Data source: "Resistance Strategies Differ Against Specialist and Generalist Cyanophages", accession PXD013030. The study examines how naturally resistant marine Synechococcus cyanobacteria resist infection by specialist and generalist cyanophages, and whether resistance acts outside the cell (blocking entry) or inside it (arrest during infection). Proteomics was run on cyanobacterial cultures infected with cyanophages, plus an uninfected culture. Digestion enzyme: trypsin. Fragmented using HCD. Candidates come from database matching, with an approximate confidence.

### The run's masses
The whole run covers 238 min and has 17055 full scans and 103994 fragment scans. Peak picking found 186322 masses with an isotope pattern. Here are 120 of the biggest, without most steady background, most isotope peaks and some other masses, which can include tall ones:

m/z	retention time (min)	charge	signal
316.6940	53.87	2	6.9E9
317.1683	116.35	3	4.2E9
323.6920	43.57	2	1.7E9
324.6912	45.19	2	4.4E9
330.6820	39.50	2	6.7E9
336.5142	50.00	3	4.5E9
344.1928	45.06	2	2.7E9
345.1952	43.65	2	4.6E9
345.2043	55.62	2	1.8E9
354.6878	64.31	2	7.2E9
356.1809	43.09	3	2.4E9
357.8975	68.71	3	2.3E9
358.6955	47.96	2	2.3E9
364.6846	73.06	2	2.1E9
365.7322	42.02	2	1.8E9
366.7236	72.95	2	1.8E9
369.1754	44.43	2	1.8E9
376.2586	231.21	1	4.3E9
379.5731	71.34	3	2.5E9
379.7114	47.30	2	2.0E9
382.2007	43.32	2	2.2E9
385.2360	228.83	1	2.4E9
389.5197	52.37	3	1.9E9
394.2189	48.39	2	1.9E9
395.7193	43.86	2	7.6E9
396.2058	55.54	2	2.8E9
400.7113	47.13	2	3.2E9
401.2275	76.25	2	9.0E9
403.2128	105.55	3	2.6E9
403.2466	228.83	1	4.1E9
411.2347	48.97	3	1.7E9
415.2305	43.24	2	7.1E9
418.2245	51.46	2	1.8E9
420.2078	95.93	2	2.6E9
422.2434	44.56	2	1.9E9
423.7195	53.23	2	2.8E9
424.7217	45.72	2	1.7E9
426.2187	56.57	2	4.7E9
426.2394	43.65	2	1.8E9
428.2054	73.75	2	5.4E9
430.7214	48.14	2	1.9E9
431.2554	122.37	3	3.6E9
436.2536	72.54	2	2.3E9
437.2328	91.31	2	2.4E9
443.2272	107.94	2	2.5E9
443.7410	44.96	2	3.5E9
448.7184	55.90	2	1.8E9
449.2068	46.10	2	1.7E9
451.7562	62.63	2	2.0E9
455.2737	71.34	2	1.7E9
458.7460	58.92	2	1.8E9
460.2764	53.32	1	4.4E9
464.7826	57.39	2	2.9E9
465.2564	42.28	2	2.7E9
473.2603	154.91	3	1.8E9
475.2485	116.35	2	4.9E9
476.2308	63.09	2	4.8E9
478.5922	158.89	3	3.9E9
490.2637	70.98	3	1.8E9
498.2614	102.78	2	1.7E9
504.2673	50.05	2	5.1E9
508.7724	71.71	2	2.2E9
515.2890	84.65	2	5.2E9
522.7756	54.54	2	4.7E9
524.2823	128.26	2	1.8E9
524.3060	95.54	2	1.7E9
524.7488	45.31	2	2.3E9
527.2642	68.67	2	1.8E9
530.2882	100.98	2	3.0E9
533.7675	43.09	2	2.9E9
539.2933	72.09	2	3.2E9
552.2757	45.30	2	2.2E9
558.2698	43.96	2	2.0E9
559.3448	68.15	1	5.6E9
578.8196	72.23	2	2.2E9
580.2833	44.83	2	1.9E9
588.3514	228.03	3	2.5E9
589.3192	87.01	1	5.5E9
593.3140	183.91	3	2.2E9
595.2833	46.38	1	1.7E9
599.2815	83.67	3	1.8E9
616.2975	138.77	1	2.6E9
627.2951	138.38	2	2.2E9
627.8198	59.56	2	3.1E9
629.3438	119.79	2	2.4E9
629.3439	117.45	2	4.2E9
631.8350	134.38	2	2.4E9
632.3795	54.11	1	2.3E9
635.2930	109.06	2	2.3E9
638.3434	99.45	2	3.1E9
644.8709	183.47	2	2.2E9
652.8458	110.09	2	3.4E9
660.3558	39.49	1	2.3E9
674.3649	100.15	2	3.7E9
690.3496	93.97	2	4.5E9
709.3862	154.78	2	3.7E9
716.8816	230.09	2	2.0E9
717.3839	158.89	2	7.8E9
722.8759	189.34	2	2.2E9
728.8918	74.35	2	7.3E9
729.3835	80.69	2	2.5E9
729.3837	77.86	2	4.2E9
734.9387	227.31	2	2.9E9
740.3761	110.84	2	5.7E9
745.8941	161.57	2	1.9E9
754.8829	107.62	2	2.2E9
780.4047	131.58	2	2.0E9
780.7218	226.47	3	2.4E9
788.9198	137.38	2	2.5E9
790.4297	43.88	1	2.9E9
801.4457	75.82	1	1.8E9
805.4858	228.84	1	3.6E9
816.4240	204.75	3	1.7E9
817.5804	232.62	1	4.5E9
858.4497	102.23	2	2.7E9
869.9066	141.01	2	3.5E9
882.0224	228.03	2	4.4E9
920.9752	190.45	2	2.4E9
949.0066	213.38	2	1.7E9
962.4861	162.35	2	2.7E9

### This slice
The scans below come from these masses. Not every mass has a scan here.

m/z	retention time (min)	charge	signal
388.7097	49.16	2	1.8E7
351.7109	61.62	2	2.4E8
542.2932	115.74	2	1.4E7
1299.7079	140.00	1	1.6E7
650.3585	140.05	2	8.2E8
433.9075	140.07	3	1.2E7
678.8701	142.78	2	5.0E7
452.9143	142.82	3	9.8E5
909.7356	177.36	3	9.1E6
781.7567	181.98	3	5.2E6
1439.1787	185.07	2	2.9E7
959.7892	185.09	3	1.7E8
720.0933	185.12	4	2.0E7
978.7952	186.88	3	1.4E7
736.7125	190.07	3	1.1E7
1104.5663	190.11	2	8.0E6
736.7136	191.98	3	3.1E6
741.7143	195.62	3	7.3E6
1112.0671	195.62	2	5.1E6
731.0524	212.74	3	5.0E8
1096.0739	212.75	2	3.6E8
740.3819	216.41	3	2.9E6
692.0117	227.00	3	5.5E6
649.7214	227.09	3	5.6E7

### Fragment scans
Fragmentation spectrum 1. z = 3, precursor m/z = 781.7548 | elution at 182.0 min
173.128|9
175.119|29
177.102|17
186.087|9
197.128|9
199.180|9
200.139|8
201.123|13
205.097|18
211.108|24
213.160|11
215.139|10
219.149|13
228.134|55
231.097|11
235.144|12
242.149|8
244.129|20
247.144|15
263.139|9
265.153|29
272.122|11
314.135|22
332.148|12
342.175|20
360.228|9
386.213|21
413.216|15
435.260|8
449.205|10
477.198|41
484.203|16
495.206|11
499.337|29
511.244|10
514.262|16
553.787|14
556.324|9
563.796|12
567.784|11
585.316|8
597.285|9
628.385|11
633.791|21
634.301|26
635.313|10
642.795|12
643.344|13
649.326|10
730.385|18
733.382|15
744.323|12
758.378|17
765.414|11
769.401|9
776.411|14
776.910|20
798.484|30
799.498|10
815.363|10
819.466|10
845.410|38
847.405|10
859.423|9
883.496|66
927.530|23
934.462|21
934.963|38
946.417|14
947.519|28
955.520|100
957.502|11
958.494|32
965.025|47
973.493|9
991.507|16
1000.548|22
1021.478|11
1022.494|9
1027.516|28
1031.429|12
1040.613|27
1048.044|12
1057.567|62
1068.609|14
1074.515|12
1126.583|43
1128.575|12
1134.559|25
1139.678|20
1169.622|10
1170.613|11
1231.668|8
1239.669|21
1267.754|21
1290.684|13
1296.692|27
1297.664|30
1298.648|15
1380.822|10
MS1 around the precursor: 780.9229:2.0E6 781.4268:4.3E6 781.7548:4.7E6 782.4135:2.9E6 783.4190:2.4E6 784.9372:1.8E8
Peak labels: {"y4+": 499.337, "y5+ +E": 628.385, "y7+ +GL": 798.484, "y8+ +E": 927.530, "y9+ +L": 1040.613, "y10+ +V": 1139.678, "y11+ +Q": 1267.754, "y12+ +I": 1380.822, "y14++ +EQ": 819.466, "y16++ +GA": 883.496, "y17++ +Y": 965.025, "y18++ +A": 1000.548, "y19++ +N": 1057.567, "b2+ +VQ": 228.134, "b3+ +N": 342.175, "b4+ +A": 413.216, "b10+": 1074.515, "b2-NH3+": 211.108, "b8-H2O+": 815.363, "a2+": 200.139}
Plausible peptides:
  VQNAYGAEQIQVLEGLEPVRK via the M+2 peak: 0.99

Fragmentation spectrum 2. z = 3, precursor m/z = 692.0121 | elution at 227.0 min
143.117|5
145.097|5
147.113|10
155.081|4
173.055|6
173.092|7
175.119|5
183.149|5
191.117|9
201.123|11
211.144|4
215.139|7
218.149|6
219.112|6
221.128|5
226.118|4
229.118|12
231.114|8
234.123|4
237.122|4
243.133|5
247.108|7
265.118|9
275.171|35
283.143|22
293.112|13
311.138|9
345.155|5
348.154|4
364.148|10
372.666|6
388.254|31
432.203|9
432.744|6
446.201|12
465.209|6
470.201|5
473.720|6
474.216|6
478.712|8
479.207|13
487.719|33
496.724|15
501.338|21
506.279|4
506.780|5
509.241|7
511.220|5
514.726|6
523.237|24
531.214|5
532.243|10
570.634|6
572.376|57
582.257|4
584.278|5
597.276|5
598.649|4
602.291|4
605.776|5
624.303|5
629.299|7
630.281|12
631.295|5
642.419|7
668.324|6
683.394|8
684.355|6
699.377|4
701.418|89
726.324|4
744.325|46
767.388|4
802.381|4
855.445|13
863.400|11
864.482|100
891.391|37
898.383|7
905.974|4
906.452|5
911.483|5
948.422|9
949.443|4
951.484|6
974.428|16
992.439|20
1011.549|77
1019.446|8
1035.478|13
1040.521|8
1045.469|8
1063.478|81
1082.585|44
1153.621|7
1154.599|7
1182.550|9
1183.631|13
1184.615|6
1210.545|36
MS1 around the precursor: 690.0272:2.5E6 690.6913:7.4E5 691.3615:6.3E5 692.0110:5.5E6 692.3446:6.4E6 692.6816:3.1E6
Peak labels: {"y1+ +K": 147.113, "y2+ +A": 218.149, "y3+ +G": 275.171, "y4+ +L": 388.254, "y5+ +L": 501.338, "y6+ +A": 572.376, "y7+ +E": 701.418, "y8+ +Y": 864.482, "y8++": 432.744, "y9+ +F": 1011.549, "y9++": 506.279, "y10+ +A": 1082.585, "y11+ +T": 1183.631, "y17++": 951.484, "b2+ +DG": 173.055, "b5+ +SDR": 531.214, "b6+ +V": 630.281, "b7+ +N": 744.325, "b7++": 372.666, "b8+ +F": 891.391, "b8++": 446.201, "b9+ +T": 992.439, "b9++": 496.724, "b10+ +A": 1063.478, "b10++": 532.243, "b11+ +F": 1210.545, "b11++": 605.776, "y2-NH3+": 201.123, "b9-H2O+": 974.428, "b9-H2O++": 487.719, "b10-H2O+": 1045.469, "b10-H2O++": 523.237, "a6+": 602.291, "a8+": 863.400, "a10+": 1035.478, "a11+": 1182.550, "internal TA-CO": 145.097, "internal TA-H2O": 155.081, "internal TA": 173.092, "internal AF-CO": 191.117, "internal AF": 219.112, "internal YE-CO": 265.118, "internal FY-CO": 283.143, "internal YE": 293.112, "internal FY": 311.138, "internal YEA": 364.148, "internal AFYE": 511.220, "y9++ isotope": 506.780}
Plausible peptides:
  DGSDRVNFTAFYEALLGAK: 0.99

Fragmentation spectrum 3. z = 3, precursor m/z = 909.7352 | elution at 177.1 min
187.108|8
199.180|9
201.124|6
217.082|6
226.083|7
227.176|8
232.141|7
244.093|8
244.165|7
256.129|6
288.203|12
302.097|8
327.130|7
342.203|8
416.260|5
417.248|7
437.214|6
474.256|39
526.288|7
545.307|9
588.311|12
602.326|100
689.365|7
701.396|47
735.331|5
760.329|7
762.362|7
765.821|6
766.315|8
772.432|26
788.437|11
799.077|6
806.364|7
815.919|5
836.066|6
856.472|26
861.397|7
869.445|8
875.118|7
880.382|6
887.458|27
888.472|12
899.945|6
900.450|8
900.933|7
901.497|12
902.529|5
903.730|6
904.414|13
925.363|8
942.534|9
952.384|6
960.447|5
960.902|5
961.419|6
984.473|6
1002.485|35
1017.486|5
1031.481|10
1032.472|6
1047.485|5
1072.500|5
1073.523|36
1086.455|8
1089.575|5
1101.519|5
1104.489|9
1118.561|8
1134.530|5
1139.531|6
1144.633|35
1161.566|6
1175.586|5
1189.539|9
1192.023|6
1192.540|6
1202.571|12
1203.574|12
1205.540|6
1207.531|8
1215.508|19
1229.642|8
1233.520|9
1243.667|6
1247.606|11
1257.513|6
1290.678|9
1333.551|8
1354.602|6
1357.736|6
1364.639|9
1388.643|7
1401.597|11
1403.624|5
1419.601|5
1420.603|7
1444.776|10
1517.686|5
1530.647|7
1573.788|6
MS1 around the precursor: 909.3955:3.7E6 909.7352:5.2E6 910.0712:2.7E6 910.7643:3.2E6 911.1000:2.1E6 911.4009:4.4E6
Peak labels: none
Plausible peptides: unknown

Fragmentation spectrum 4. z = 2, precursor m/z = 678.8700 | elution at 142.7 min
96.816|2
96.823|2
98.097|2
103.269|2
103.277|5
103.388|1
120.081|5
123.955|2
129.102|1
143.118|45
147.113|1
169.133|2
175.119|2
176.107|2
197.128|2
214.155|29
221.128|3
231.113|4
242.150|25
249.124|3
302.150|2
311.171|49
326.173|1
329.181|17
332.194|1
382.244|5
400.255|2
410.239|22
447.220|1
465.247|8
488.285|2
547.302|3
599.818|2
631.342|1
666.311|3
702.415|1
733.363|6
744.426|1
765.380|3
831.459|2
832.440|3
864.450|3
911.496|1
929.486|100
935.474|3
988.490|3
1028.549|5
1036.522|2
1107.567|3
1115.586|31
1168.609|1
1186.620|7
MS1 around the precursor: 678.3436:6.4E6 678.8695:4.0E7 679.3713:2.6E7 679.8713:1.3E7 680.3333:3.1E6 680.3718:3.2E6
Peak labels: {"y1+ +R": 175.119, "y5+": 547.302, "y7+ +GE": 733.363, "y8+ +V": 832.440, "y9+ +P": 929.486, "y9++": 465.247, "y10+ +V": 1028.549, "y11+ +S": 1115.586, "y12+ +A": 1186.620, "b2+ +(cam)-IA": 242.150, "b3+ +S": 329.181, "y12-H2O+": 1168.609, "b3-H2O+": 311.171, "b4-H2O+": 410.239, "a1+": 143.118, "a2+": 214.155, "internal VP-CO": 169.133, "internal VP": 197.128}
Plausible peptides:
  (cam)-IASVPVGEAMLGR: 0.85

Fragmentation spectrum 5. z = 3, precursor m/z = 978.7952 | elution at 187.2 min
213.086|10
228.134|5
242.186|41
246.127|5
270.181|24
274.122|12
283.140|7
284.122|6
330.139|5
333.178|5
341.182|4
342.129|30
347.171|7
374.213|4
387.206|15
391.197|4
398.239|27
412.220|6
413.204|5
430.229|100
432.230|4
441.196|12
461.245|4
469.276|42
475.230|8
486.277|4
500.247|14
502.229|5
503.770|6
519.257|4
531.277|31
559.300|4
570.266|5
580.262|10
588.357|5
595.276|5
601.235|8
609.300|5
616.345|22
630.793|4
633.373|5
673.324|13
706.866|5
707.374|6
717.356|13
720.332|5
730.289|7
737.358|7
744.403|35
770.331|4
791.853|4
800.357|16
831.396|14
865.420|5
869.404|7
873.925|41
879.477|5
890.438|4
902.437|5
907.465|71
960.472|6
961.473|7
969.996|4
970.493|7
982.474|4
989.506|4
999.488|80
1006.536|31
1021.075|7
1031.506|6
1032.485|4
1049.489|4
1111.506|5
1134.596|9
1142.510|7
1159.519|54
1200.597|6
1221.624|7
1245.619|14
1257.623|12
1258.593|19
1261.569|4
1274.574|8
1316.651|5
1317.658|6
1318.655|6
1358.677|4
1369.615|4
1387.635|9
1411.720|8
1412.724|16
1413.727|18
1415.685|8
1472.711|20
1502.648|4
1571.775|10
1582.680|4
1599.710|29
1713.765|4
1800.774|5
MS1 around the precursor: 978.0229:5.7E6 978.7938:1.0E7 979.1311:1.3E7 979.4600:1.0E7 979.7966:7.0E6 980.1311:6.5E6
Peak labels: {"y3+ +GEK": 333.178, "y4+ +P": 430.229, "y5+ +T": 531.277, "y6+ +W": 717.356, "y7+ +N": 831.396, "y8+ +A": 902.437, "y9+ +P": 999.488, "y9++": 500.247, "y10+ +C(cam)": 1159.519, "y10++": 580.262, "y11+ +V": 1258.593, "y12+ +E": 1387.635, "y13+ +D": 1502.648, "y14+ +P": 1599.710, "y14++": 800.357, "y15+ +N": 1713.765, "y16+ +S": 1800.774, "b2+ +(cam)-VL": 270.181, "b3+ +Q": 398.239, "b4+ +A": 469.276, "b5+ +F": 616.345, "b6+ +Q": 744.403, "b7+ +Y": 907.465, "b8+ +V": 1006.536, "b9+ +Q": 1134.596, "b10+ +S": 1221.624, "y4-H2O+": 412.220, "y4-NH3+": 413.204, "y12-H2O+": 1369.615, "y14-NH3+": 1582.680, "b7-NH3+": 890.438, "b8-NH3+": 989.506, "b11-H2O+": 1317.658, "b12-NH3+": 1415.685, "a2+": 242.186, "a7+": 879.477, "internal PD": 213.086, "internal VQ": 228.134, "internal PAN": 283.140, "internal PGE": 284.122, "internal QSN": 330.139, "internal PDE": 342.129, "internal QAF": 347.171, "internal QYV": 391.197, "internal PDEV": 441.196, "internal QAFQ": 475.230, "internal QYVQ": 519.257, "internal PANWT": 570.266, "b11-H2O+ isotope": 1318.655}
Plausible peptides:
  (cam)-VLQAFQYVQSNPDEVC(cam)PANWTPGEK: 0.75

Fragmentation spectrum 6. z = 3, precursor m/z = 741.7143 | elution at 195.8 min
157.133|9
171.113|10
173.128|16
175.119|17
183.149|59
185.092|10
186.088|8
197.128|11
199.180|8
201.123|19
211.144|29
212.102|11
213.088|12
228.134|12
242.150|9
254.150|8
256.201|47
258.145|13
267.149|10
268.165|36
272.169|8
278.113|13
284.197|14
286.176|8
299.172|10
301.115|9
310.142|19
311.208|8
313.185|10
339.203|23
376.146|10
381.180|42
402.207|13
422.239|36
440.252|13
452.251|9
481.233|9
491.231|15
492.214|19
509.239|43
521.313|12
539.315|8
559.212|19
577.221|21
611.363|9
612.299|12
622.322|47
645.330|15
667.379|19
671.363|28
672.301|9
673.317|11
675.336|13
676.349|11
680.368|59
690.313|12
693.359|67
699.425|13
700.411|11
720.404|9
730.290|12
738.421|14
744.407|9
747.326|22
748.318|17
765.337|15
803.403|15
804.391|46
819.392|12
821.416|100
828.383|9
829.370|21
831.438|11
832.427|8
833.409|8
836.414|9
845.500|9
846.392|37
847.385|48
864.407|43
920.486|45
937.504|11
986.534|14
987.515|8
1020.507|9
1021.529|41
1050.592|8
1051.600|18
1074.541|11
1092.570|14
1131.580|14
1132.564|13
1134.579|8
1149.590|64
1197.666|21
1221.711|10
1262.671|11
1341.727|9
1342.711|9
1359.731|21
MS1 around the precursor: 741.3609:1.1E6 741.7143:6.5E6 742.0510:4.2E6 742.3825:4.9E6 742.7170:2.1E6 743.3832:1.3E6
Peak labels: {"y2+ +M(diox)K": 310.142, "y3+ +A": 381.180, "y4+ +Q": 509.239, "y5+ +I": 622.322, "y6+ +A": 693.359, "y7+ +Q": 821.416, "y8+ +V": 920.486, "y9+ +T": 1021.529, "y10+ +A": 1092.570, "y11+ +G": 1149.590, "y12+ +I": 1262.671, "y13+ +P": 1359.731, "y13++": 680.368, "b7+": 765.337, "b8+ +V": 864.407, "b10+ +PI": 1074.541, "y4-H2O+": 491.231, "y4-NH3+": 492.214, "y7-NH3+": 804.391, "y11-NH3+": 1132.564, "y13-H2O+": 1341.727, "y13-NH3+": 1342.711, "y13-H2O++": 671.363, "b2-H2O+": 213.088, "b3-H2O+": 376.146, "b5-H2O+": 577.221, "b6-H2O+": 690.313, "b7-H2O+": 747.326, "b7-NH3+": 748.318, "b8-H2O+": 846.392, "b8-NH3+": 847.385, "a8+": 836.414, "internal LG": 171.113, "internal SL-CO": 173.128, "internal PI-CO": 183.149, "internal VP": 197.128, "internal SL": 201.123, "internal PI": 211.144, "internal VQ": 228.134, "internal IQ": 242.150, "internal GVP": 254.150, "internal SLG": 258.145, "internal PIG": 268.165, "internal YN": 278.113, "internal VQA": 299.172, "internal QAI": 313.185, "internal PIGA": 339.203, "internal PIGAT": 440.252, "internal PIGATV": 539.315}
Plausible peptides:
  ETYNSLGVPIGATVQAIQAM(diox)K: 0.90

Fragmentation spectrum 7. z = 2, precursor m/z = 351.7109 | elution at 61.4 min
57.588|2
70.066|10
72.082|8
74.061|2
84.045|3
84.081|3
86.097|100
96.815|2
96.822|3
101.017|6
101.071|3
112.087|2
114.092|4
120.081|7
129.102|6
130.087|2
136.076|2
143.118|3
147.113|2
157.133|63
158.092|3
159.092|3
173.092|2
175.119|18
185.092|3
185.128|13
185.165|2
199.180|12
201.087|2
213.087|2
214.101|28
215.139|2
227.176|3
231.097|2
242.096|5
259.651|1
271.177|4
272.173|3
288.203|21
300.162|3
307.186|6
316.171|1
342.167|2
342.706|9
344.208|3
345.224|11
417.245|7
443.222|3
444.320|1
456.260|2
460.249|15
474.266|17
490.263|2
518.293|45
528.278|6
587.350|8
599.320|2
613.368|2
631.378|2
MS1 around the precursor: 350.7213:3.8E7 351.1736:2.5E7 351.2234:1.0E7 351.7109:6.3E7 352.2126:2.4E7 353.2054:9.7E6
Peak labels: none
Plausible peptides: unidentified

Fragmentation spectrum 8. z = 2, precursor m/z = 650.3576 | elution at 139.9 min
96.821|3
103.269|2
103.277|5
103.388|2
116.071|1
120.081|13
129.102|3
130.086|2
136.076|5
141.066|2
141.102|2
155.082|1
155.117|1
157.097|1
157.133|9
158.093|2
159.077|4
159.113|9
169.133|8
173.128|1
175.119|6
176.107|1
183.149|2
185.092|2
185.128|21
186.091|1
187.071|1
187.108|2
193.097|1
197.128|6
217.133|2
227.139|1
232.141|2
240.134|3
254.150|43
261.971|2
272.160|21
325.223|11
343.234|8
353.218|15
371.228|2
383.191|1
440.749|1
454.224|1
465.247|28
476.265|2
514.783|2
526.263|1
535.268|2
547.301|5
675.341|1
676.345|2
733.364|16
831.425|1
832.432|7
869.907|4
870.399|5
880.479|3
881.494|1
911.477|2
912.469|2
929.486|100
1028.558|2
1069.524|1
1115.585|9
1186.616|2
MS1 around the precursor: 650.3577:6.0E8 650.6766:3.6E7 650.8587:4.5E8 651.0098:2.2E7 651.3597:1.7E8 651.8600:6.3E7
Relative to scan 4, this peptide measures about 57.02 Da lighter. The peaks in common include scan 4's y5+, y7+, y8+, y9+, y9++, y10+, y11+ and y12+. Moved by the same mass: scan 4's b2+ to 185.128, b3+ to 272.160.
Peak labels: {"y1+ +R": 175.119, "y2+ +G": 232.141, "y4+ +ML": 476.265, "y5+ +A": 547.301, "y6+ +E": 676.345, "y7+ +G": 733.364, "y8+ +V": 832.432, "y9+ +P": 929.486, "y9++": 465.247, "y10+ +V": 1028.558, "y10++": 514.783, "y11+ +S": 1115.585, "y12+ +A": 1186.616, "b2+ +IA": 185.128, "b3+ +S": 272.160, "b4+ +V": 371.228, "y1-NH3+": 158.093, "y9-H2O+": 911.477, "b3-H2O+": 254.150, "b4-H2O+": 353.218, "a2+": 157.133, "a4+": 343.234, "internal VG-CO": 129.102, "internal AS-H2O": 141.066, "internal VG": 157.097, "internal AS": 159.077, "internal SV-CO": 159.113, "internal VP-CO": 169.133, "internal GE": 187.071, "internal SV": 187.108, "internal VP": 197.128, "internal PVGE": 383.191}
Plausible peptides:
  IASVPVGEAMLGR: 0.99

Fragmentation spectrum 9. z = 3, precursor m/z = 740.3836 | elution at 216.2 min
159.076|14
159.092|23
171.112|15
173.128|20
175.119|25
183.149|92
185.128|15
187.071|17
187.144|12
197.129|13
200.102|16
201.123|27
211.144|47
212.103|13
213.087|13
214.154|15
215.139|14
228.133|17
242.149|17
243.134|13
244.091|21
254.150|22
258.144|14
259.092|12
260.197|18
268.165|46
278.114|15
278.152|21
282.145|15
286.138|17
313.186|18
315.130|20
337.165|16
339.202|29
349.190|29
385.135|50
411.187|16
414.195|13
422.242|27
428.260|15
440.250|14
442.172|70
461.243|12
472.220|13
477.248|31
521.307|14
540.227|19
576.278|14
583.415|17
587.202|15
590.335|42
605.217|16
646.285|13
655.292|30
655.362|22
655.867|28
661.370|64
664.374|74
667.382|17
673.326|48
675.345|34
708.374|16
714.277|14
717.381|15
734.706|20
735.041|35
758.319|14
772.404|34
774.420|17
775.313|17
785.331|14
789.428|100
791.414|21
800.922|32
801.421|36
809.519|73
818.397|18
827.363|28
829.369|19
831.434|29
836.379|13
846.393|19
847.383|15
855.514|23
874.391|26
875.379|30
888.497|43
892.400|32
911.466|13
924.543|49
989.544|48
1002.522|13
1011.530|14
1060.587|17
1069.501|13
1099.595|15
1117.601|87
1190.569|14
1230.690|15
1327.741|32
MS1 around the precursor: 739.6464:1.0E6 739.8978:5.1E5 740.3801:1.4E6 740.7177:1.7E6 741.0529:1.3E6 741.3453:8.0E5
Peak labels: {"y2+ +MK": 278.152, "y3+ +A": 349.190, "y4+ +Q": 477.248, "y5+ +I": 590.335, "y6+ +A": 661.370, "y7+ +Q": 789.428, "y8+ +V": 888.497, "y9+ +T": 989.544, "y10+ +A": 1060.587, "y11+ +G": 1117.601, "y12+ +I": 1230.690, "y13+ +P": 1327.741, "y13++": 664.374, "b8+": 892.400, "y7-NH3+": 772.404, "y11-H2O+": 1099.595, "y13-H2O++": 655.362, "b2-H2O+": 213.087, "b5-H2O+": 605.217, "b8-H2O+": 874.391, "b8-NH3+": 875.379, "p-NH3+++": 734.706, "internal IGA": 242.149, "internal GVP": 254.150, "internal PIG": 268.165, "internal S(fo)LG": 286.138, "internal QAI": 313.186, "internal PIGA": 339.202, "internal PIGAT": 440.250, "y13-H2O++ isotope": 655.867, "p-NH3+++ isotope": 735.041}
Plausible peptides:
  ETYNS(fo)LGVPIGATVQAIQAMK: 0.55
  ET(fo)YNSLGVPIGATVQAIQAMK: 0.35
Same sequence; the site is what is uncertain.

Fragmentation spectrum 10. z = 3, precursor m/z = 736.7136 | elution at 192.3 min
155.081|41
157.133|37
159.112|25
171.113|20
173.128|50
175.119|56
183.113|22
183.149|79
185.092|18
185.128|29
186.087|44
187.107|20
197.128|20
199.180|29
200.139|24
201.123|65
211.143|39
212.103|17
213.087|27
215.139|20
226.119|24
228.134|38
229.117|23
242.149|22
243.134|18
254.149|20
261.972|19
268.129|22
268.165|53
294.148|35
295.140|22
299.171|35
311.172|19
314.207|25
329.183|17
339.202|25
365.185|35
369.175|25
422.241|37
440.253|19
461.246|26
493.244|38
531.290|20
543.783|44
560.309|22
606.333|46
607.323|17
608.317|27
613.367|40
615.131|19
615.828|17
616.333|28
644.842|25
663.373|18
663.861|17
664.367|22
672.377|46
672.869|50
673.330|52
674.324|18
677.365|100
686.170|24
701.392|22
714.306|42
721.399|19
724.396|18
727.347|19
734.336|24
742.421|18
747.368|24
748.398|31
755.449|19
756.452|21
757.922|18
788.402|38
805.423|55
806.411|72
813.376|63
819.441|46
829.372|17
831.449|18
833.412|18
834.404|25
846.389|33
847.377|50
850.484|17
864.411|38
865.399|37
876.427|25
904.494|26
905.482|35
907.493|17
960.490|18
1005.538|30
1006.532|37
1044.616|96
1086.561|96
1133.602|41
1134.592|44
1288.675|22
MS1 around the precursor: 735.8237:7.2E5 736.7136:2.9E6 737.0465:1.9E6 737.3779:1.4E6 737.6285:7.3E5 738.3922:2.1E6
Peak labels: {"y2+ +M(ox)K": 294.148, "y3+ +A": 365.185, "y4+ +Q": 493.244, "y5+ +I": 606.333, "y6+ +A": 677.365, "y7+ +Q": 805.423, "y8+ +V": 904.494, "y9+ +T": 1005.538, "y11+ +GA": 1133.602, "y13++ +PI": 672.377, "y17++": 850.484, "b8+": 865.399, "y6-CH4SO+": 613.367, "y7-NH3+": 788.402, "y13-H2O++": 663.373, "y13-NH3++": 663.861, "b2-H2O+": 213.087, "b8-H2O+": 847.377, "internal IGA": 242.149, "internal GVP": 254.149, "internal PIG": 268.165, "internal VQA": 299.171, "internal TVQ-H2O": 311.172, "internal TVQ": 329.183, "internal PIGA": 339.202, "internal PIGAT": 440.253, "y13-NH3++ isotope": 664.367}
Plausible peptides:
  ETYN(deam)SLGVPIGATVQAIQAM(ox)K: 0.50
  ETYNSLGVPIGATVQ(deam)AIQAM(ox)K: 0.30
  ETYNSLGVPIGATVQAIQAM(ox)K via the M+1 peak: 0.15

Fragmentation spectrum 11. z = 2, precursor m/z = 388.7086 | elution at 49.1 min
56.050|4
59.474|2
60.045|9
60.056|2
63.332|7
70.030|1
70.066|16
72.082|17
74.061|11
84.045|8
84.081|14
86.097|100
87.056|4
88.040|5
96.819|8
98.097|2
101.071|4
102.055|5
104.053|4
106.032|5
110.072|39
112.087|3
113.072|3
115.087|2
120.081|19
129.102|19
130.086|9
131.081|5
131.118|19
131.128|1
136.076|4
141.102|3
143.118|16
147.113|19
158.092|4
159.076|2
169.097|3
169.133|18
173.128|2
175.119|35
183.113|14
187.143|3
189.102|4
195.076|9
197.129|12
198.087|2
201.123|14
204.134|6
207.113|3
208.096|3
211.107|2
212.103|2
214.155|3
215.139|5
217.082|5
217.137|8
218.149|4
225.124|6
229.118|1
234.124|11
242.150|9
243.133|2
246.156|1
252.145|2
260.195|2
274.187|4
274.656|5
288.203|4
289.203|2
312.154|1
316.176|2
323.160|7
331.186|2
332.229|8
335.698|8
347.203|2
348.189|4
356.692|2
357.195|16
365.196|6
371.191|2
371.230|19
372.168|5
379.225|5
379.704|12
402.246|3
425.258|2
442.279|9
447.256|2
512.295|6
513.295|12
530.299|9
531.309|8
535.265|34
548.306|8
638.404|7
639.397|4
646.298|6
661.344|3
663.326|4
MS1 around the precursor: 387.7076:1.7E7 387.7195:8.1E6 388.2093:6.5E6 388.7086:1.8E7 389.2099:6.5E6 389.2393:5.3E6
Peak labels: {"y1+ +R": 175.119, "y2+ +A": 246.156, "y3+ +T": 347.203, "y5+ +GM": 535.265, "y6+ +Q": 663.326, "b2+ +LQ": 242.150, "y1-NH3+": 158.092, "y6-NH3+": 646.298, "y6-H2O++": 323.160, "b2-NH3+": 225.124, "a2+": 214.155, "p-H2O++": 379.704, "imm(T)": 74.061, "imm(Q-NH3)": 84.045, "imm(L/I)": 86.097, "imm(Q)": 101.071, "imm(M)": 104.053, "imm(R-NH3)": 112.087}
Plausible peptides:
  LQGMTAR: 0.95

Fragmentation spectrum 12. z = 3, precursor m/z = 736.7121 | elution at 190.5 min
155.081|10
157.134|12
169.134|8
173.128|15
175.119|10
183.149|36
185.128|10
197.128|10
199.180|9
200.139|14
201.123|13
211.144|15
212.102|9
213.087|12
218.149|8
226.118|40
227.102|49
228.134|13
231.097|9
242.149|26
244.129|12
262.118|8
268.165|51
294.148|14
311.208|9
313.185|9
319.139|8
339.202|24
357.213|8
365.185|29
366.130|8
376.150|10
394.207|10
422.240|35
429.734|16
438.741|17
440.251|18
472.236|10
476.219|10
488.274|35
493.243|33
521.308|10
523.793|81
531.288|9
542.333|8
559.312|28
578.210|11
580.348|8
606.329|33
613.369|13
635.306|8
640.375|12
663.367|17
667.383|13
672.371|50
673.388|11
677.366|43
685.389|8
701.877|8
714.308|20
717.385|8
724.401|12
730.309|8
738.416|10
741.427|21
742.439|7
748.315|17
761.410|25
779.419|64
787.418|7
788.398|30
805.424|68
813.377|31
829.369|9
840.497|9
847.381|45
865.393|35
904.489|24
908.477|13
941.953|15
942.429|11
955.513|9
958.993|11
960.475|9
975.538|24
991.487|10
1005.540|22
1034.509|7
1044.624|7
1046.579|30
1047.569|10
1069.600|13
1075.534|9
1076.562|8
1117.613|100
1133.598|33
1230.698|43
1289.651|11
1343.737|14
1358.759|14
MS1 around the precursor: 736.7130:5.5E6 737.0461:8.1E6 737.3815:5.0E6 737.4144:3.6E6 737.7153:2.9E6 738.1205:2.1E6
Peak labels: {"y2+ +M(ox)K": 294.148, "y3+ +A": 365.185, "y4+ +Q": 493.243, "y5+ +I": 606.329, "y6+ +A": 677.366, "y7+ +Q": 805.424, "y8+ +V": 904.489, "y9+ +T": 1005.540, "y11+ +GA": 1133.598, "y13+ +PI": 1343.737, "y13++": 672.371, "b2+ +ET": 231.097, "b8+": 865.393, "b10+ +PI": 1075.534, "y4-NH3+": 476.219, "y5-CH4SO+": 542.333, "y6-CH4SO+": 613.369, "y7-CH4SO+": 741.427, "y7-NH3+": 788.398, "y8-CH4SO+": 840.497, "y11-CH4SO+": 1069.600, "y13-CH4SO++": 640.375, "y13-H2O++": 663.367, "b2-H2O+": 213.087, "b3-H2O+": 376.150, "b5-H2O+": 578.210, "b7-H2O+": 748.315, "b8-H2O+": 847.381, "internal IGA": 242.149, "internal PIG": 268.165, "internal QAI": 313.185, "internal PIGA": 339.202, "internal SLGV": 357.213, "internal YN(deam)S": 366.130, "internal PIGAT": 440.251}
Plausible peptides:
  ETYN(deam)SLGVPIGATVQAIQAM(ox)K: 0.95

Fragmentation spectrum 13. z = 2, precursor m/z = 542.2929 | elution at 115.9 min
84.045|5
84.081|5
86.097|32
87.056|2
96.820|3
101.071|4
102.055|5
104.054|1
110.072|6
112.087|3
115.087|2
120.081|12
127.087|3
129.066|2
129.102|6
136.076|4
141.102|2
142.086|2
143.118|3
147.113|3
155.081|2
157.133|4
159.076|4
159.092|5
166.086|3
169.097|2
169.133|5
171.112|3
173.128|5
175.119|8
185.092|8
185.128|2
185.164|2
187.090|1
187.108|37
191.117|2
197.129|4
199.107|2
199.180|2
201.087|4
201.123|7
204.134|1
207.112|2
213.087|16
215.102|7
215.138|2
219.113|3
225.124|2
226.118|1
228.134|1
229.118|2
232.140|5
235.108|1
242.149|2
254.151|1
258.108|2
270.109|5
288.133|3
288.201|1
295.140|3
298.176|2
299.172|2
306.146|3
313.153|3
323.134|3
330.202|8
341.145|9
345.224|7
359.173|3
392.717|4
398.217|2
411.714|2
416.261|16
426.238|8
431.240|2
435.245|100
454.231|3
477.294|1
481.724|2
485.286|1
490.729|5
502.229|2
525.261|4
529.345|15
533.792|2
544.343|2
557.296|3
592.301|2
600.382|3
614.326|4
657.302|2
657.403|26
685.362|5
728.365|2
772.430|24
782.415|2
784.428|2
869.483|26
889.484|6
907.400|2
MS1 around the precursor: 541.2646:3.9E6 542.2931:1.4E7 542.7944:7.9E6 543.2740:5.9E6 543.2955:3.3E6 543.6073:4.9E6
Peak labels: {"y1+ +R": 175.119, "y2+ +G": 232.140, "y3+ +I": 345.224, "y4+ +A": 416.261, "y5+ +L": 529.345, "y6+ +A": 600.382, "y7+ +G": 657.403, "y8+ +D": 772.430, "y9+ +P": 869.483, "y9++": 435.245, "b2+ +DV": 215.102, "y9-H2O++": 426.238, "a2+": 187.108, "internal GA-CO": 101.071, "internal GA": 129.066, "internal IG-CO": 143.118, "internal AL-CO": 157.133, "internal VP-CO": 169.133, "internal IG": 171.112, "internal PD-CO": 185.092, "internal AL": 185.128, "internal VP": 197.129, "internal PD": 213.087, "internal GAL": 242.149, "internal PDG": 270.109, "internal PDGA": 341.145, "internal PDGAL": 454.231, "imm(L/I)": 86.097, "imm(R-NH3)": 112.087}
Plausible peptides:
  DVPDGALAIGR: 0.99

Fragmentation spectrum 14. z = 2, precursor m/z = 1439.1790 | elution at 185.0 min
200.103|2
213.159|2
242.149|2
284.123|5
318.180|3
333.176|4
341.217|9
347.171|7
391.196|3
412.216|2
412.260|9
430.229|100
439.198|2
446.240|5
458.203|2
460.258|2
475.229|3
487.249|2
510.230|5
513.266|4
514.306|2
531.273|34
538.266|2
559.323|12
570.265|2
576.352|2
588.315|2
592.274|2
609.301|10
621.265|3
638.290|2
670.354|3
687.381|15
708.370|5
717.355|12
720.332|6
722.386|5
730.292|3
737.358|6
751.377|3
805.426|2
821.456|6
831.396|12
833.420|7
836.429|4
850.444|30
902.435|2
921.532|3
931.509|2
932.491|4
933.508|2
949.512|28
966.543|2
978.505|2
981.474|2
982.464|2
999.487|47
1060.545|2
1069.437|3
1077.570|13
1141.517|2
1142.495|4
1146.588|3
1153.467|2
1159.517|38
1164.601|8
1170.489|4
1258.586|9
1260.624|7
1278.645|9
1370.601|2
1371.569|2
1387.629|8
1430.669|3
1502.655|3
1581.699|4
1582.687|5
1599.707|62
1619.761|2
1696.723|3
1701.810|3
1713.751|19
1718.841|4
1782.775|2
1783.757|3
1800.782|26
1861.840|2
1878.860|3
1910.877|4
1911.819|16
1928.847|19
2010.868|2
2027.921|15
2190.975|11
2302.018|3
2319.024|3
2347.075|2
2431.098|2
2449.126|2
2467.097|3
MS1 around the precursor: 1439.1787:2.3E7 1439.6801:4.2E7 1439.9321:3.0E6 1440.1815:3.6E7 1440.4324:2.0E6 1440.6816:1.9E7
Peak labels: {"y3+ +GEK": 333.176, "y4+ +P": 430.229, "y5+ +T": 531.273, "y6+ +W": 717.355, "y7+ +N": 831.396, "y8+ +A": 902.435, "y9+ +P": 999.487, "y10+ +C(cam)": 1159.517, "y11+ +V": 1258.586, "y12+ +E": 1387.629, "y13+ +D": 1502.655, "y14+ +P": 1599.707, "y15+ +N": 1713.751, "y16+ +S": 1800.782, "y17+ +Q": 1928.847, "y18+ +V": 2027.921, "y19+ +Y": 2190.975, "y20+ +Q": 2319.024, "b2+ +VL": 213.159, "b3+ +Q": 341.217, "b5+ +AF": 559.323, "b6+ +Q": 687.381, "b7+ +Y": 850.444, "b8+ +V": 949.512, "b9+ +Q": 1077.570, "b10+ +S": 1164.601, "b11+ +N": 1278.645, "b14+ +PDE": 1619.761, "b15+ +V": 1718.841, "b16+ +C(cam)": 1878.860, "b20+": 2347.075, "y4-H2O+": 412.216, "y5-H2O+": 513.266, "y9-H2O+": 981.474, "y9-NH3+": 982.464, "y10-H2O+": 1141.517, "y10-NH3+": 1142.495, "y12-NH3+": 1370.601, "y14-H2O+": 1581.699, "y14-NH3+": 1582.687, "y15-NH3+": 1696.723, "y16-H2O+": 1782.775, "y16-NH3+": 1783.757, "y17-NH3+": 1911.819, "y18-NH3+": 2010.868, "y20-NH3+": 2302.018, "b6-NH3+": 670.354, "b7-NH3+": 833.420, "b8-H2O+": 931.509, "b8-NH3+": 932.491, "b9-NH3+": 1060.545, "b10-H2O+": 1146.588, "b11-H2O+": 1260.624, "b15-NH3+": 1701.810, "b16-NH3+": 1861.840, "b21-NH3+": 2431.098, "p-NH3++": 1430.669, "internal QA": 200.103, "internal LQ": 242.149, "internal PGE": 284.123, "internal QAF": 347.171, "internal QYV": 391.196, "internal FQY": 439.198, "internal LQAF": 460.258, "internal QAFQ": 475.229, "internal AFQY": 510.230, "internal FQYV": 538.266, "internal PANWT": 570.265}
Plausible peptides:
  VLQAFQYVQSNPDEVC(cam)PANWTPGEK: 0.99

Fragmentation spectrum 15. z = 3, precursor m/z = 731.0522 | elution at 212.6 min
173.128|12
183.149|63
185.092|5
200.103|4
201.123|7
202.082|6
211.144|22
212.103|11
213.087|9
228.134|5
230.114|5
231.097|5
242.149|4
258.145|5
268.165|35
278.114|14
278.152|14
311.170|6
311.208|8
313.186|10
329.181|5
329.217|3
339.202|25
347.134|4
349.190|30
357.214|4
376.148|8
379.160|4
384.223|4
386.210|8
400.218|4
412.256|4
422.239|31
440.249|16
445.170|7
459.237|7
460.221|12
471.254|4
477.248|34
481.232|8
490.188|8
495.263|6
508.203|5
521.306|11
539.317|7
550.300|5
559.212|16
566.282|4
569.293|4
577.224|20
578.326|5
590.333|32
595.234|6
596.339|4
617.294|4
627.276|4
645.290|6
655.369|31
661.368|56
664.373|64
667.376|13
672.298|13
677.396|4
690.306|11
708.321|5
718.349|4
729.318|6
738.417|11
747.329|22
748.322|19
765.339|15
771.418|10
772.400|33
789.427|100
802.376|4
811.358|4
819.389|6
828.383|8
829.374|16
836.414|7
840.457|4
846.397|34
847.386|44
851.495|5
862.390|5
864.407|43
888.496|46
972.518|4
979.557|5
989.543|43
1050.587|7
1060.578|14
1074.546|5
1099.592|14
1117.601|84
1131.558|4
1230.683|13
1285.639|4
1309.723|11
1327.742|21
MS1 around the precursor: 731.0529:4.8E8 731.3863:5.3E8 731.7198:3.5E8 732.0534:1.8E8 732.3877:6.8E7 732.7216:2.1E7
Compared with scan 6, this peptide measures about 31.99 Da lighter. Shared peaks include that scan's b7+, b8+ and b10+. Moved by the same mass: scan 6's y2+ to 278.152, y3+ to 349.190, y4+ to 477.248, y5+ to 590.333, y6+ to 661.368.
Peak labels: {"y2+ +MK": 278.152, "y3+ +A": 349.190, "y4+ +Q": 477.248, "y5+ +I": 590.333, "y6+ +A": 661.368, "y7+ +Q": 789.427, "y8+ +V": 888.496, "y9+ +T": 989.543, "y10+ +A": 1060.578, "y11+ +G": 1117.601, "y12+ +I": 1230.683, "y13+ +P": 1327.742, "y13++": 664.373, "b2+ +ET": 231.097, "b4+ +YN": 508.203, "b5+ +S": 595.234, "b6+ +L": 708.321, "b7+ +G": 765.339, "b8+ +V": 864.407, "b10+ +PI": 1074.546, "b11+ +G": 1131.558, "y4-H2O+": 459.237, "y4-NH3+": 460.221, "y7-NH3+": 772.400, "y9-NH3+": 972.518, "y11-H2O+": 1099.592, "y11-H2O++": 550.300, "y13-H2O+": 1309.723, "y13-H2O++": 655.369, "b2-H2O+": 213.087, "b3-H2O+": 376.148, "b4-H2O+": 490.188, "b5-H2O+": 577.224, "b6-H2O+": 690.306, "b7-H2O+": 747.329, "b8-H2O+": 846.397, "b8-NH3+": 847.386, "b13-H2O+": 1285.639, "a8+": 836.414, "internal SL-CO": 173.128, "internal PI-CO": 183.149, "internal QA": 200.103, "internal SL": 201.123, "internal NS": 202.082, "internal PI": 211.144, "internal GAT-H2O": 212.103, "internal VQ": 228.134, "internal GAT": 230.114, "internal IQ": 242.149, "internal SLG": 258.145, "internal PIG": 268.165, "internal YN": 278.114, "internal TVQ-H2O": 311.170, "internal QAI": 313.186, "internal TVQ": 329.181, "internal PIGA": 339.202, "internal SLGV": 357.214, "internal TYN": 379.160, "internal AIQA": 384.223, "internal ATVQ": 400.218, "internal VQAI": 412.256, "internal PIGAT": 440.249, "internal PIGATV": 539.317}
Plausible peptides:
  ETYNSLGVPIGATVQAIQAMK: 0.99

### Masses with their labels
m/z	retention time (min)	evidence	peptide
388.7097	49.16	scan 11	LQGMTAR
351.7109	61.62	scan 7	no label
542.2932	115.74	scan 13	DVPDGALAIGR
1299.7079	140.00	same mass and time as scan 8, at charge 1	IASVPVGEAMLGR
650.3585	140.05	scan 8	IASVPVGEAMLGR
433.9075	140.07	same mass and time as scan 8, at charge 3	IASVPVGEAMLGR
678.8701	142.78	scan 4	(cam)-IASVPVGEAMLGR
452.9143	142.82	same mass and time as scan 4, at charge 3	(cam)-IASVPVGEAMLGR
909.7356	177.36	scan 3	no label
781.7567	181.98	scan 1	VQNAYGAEQIQVLEGLEPVRK via the M+2 peak
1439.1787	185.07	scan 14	VLQAFQYVQSNPDEVC(cam)PANWTPGEK
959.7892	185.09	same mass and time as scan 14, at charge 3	VLQAFQYVQSNPDEVC(cam)PANWTPGEK
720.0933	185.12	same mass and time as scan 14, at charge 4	VLQAFQYVQSNPDEVC(cam)PANWTPGEK
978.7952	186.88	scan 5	(cam)-VLQAFQYVQSNPDEVC(cam)PANWTPGEK (uncertain)
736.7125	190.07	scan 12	ETYN(deam)SLGVPIGATVQAIQAM(ox)K
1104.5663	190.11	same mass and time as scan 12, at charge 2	ETYN(deam)SLGVPIGATVQAIQAM(ox)K
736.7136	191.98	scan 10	ETYN(deam)SLGVPIGATVQAIQAM(ox)K (modification uncertain)
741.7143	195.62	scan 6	ETYNSLGVPIGATVQAIQAM(diox)K
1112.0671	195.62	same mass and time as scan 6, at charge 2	ETYNSLGVPIGATVQAIQAM(diox)K
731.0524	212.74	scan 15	ETYNSLGVPIGATVQAIQAMK
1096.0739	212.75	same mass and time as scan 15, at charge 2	ETYNSLGVPIGATVQAIQAMK
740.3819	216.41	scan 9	ETYNS(fo)LGVPIGATVQAIQAMK (site uncertain)
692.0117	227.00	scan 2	DGSDRVNFTAFYEALLGAK
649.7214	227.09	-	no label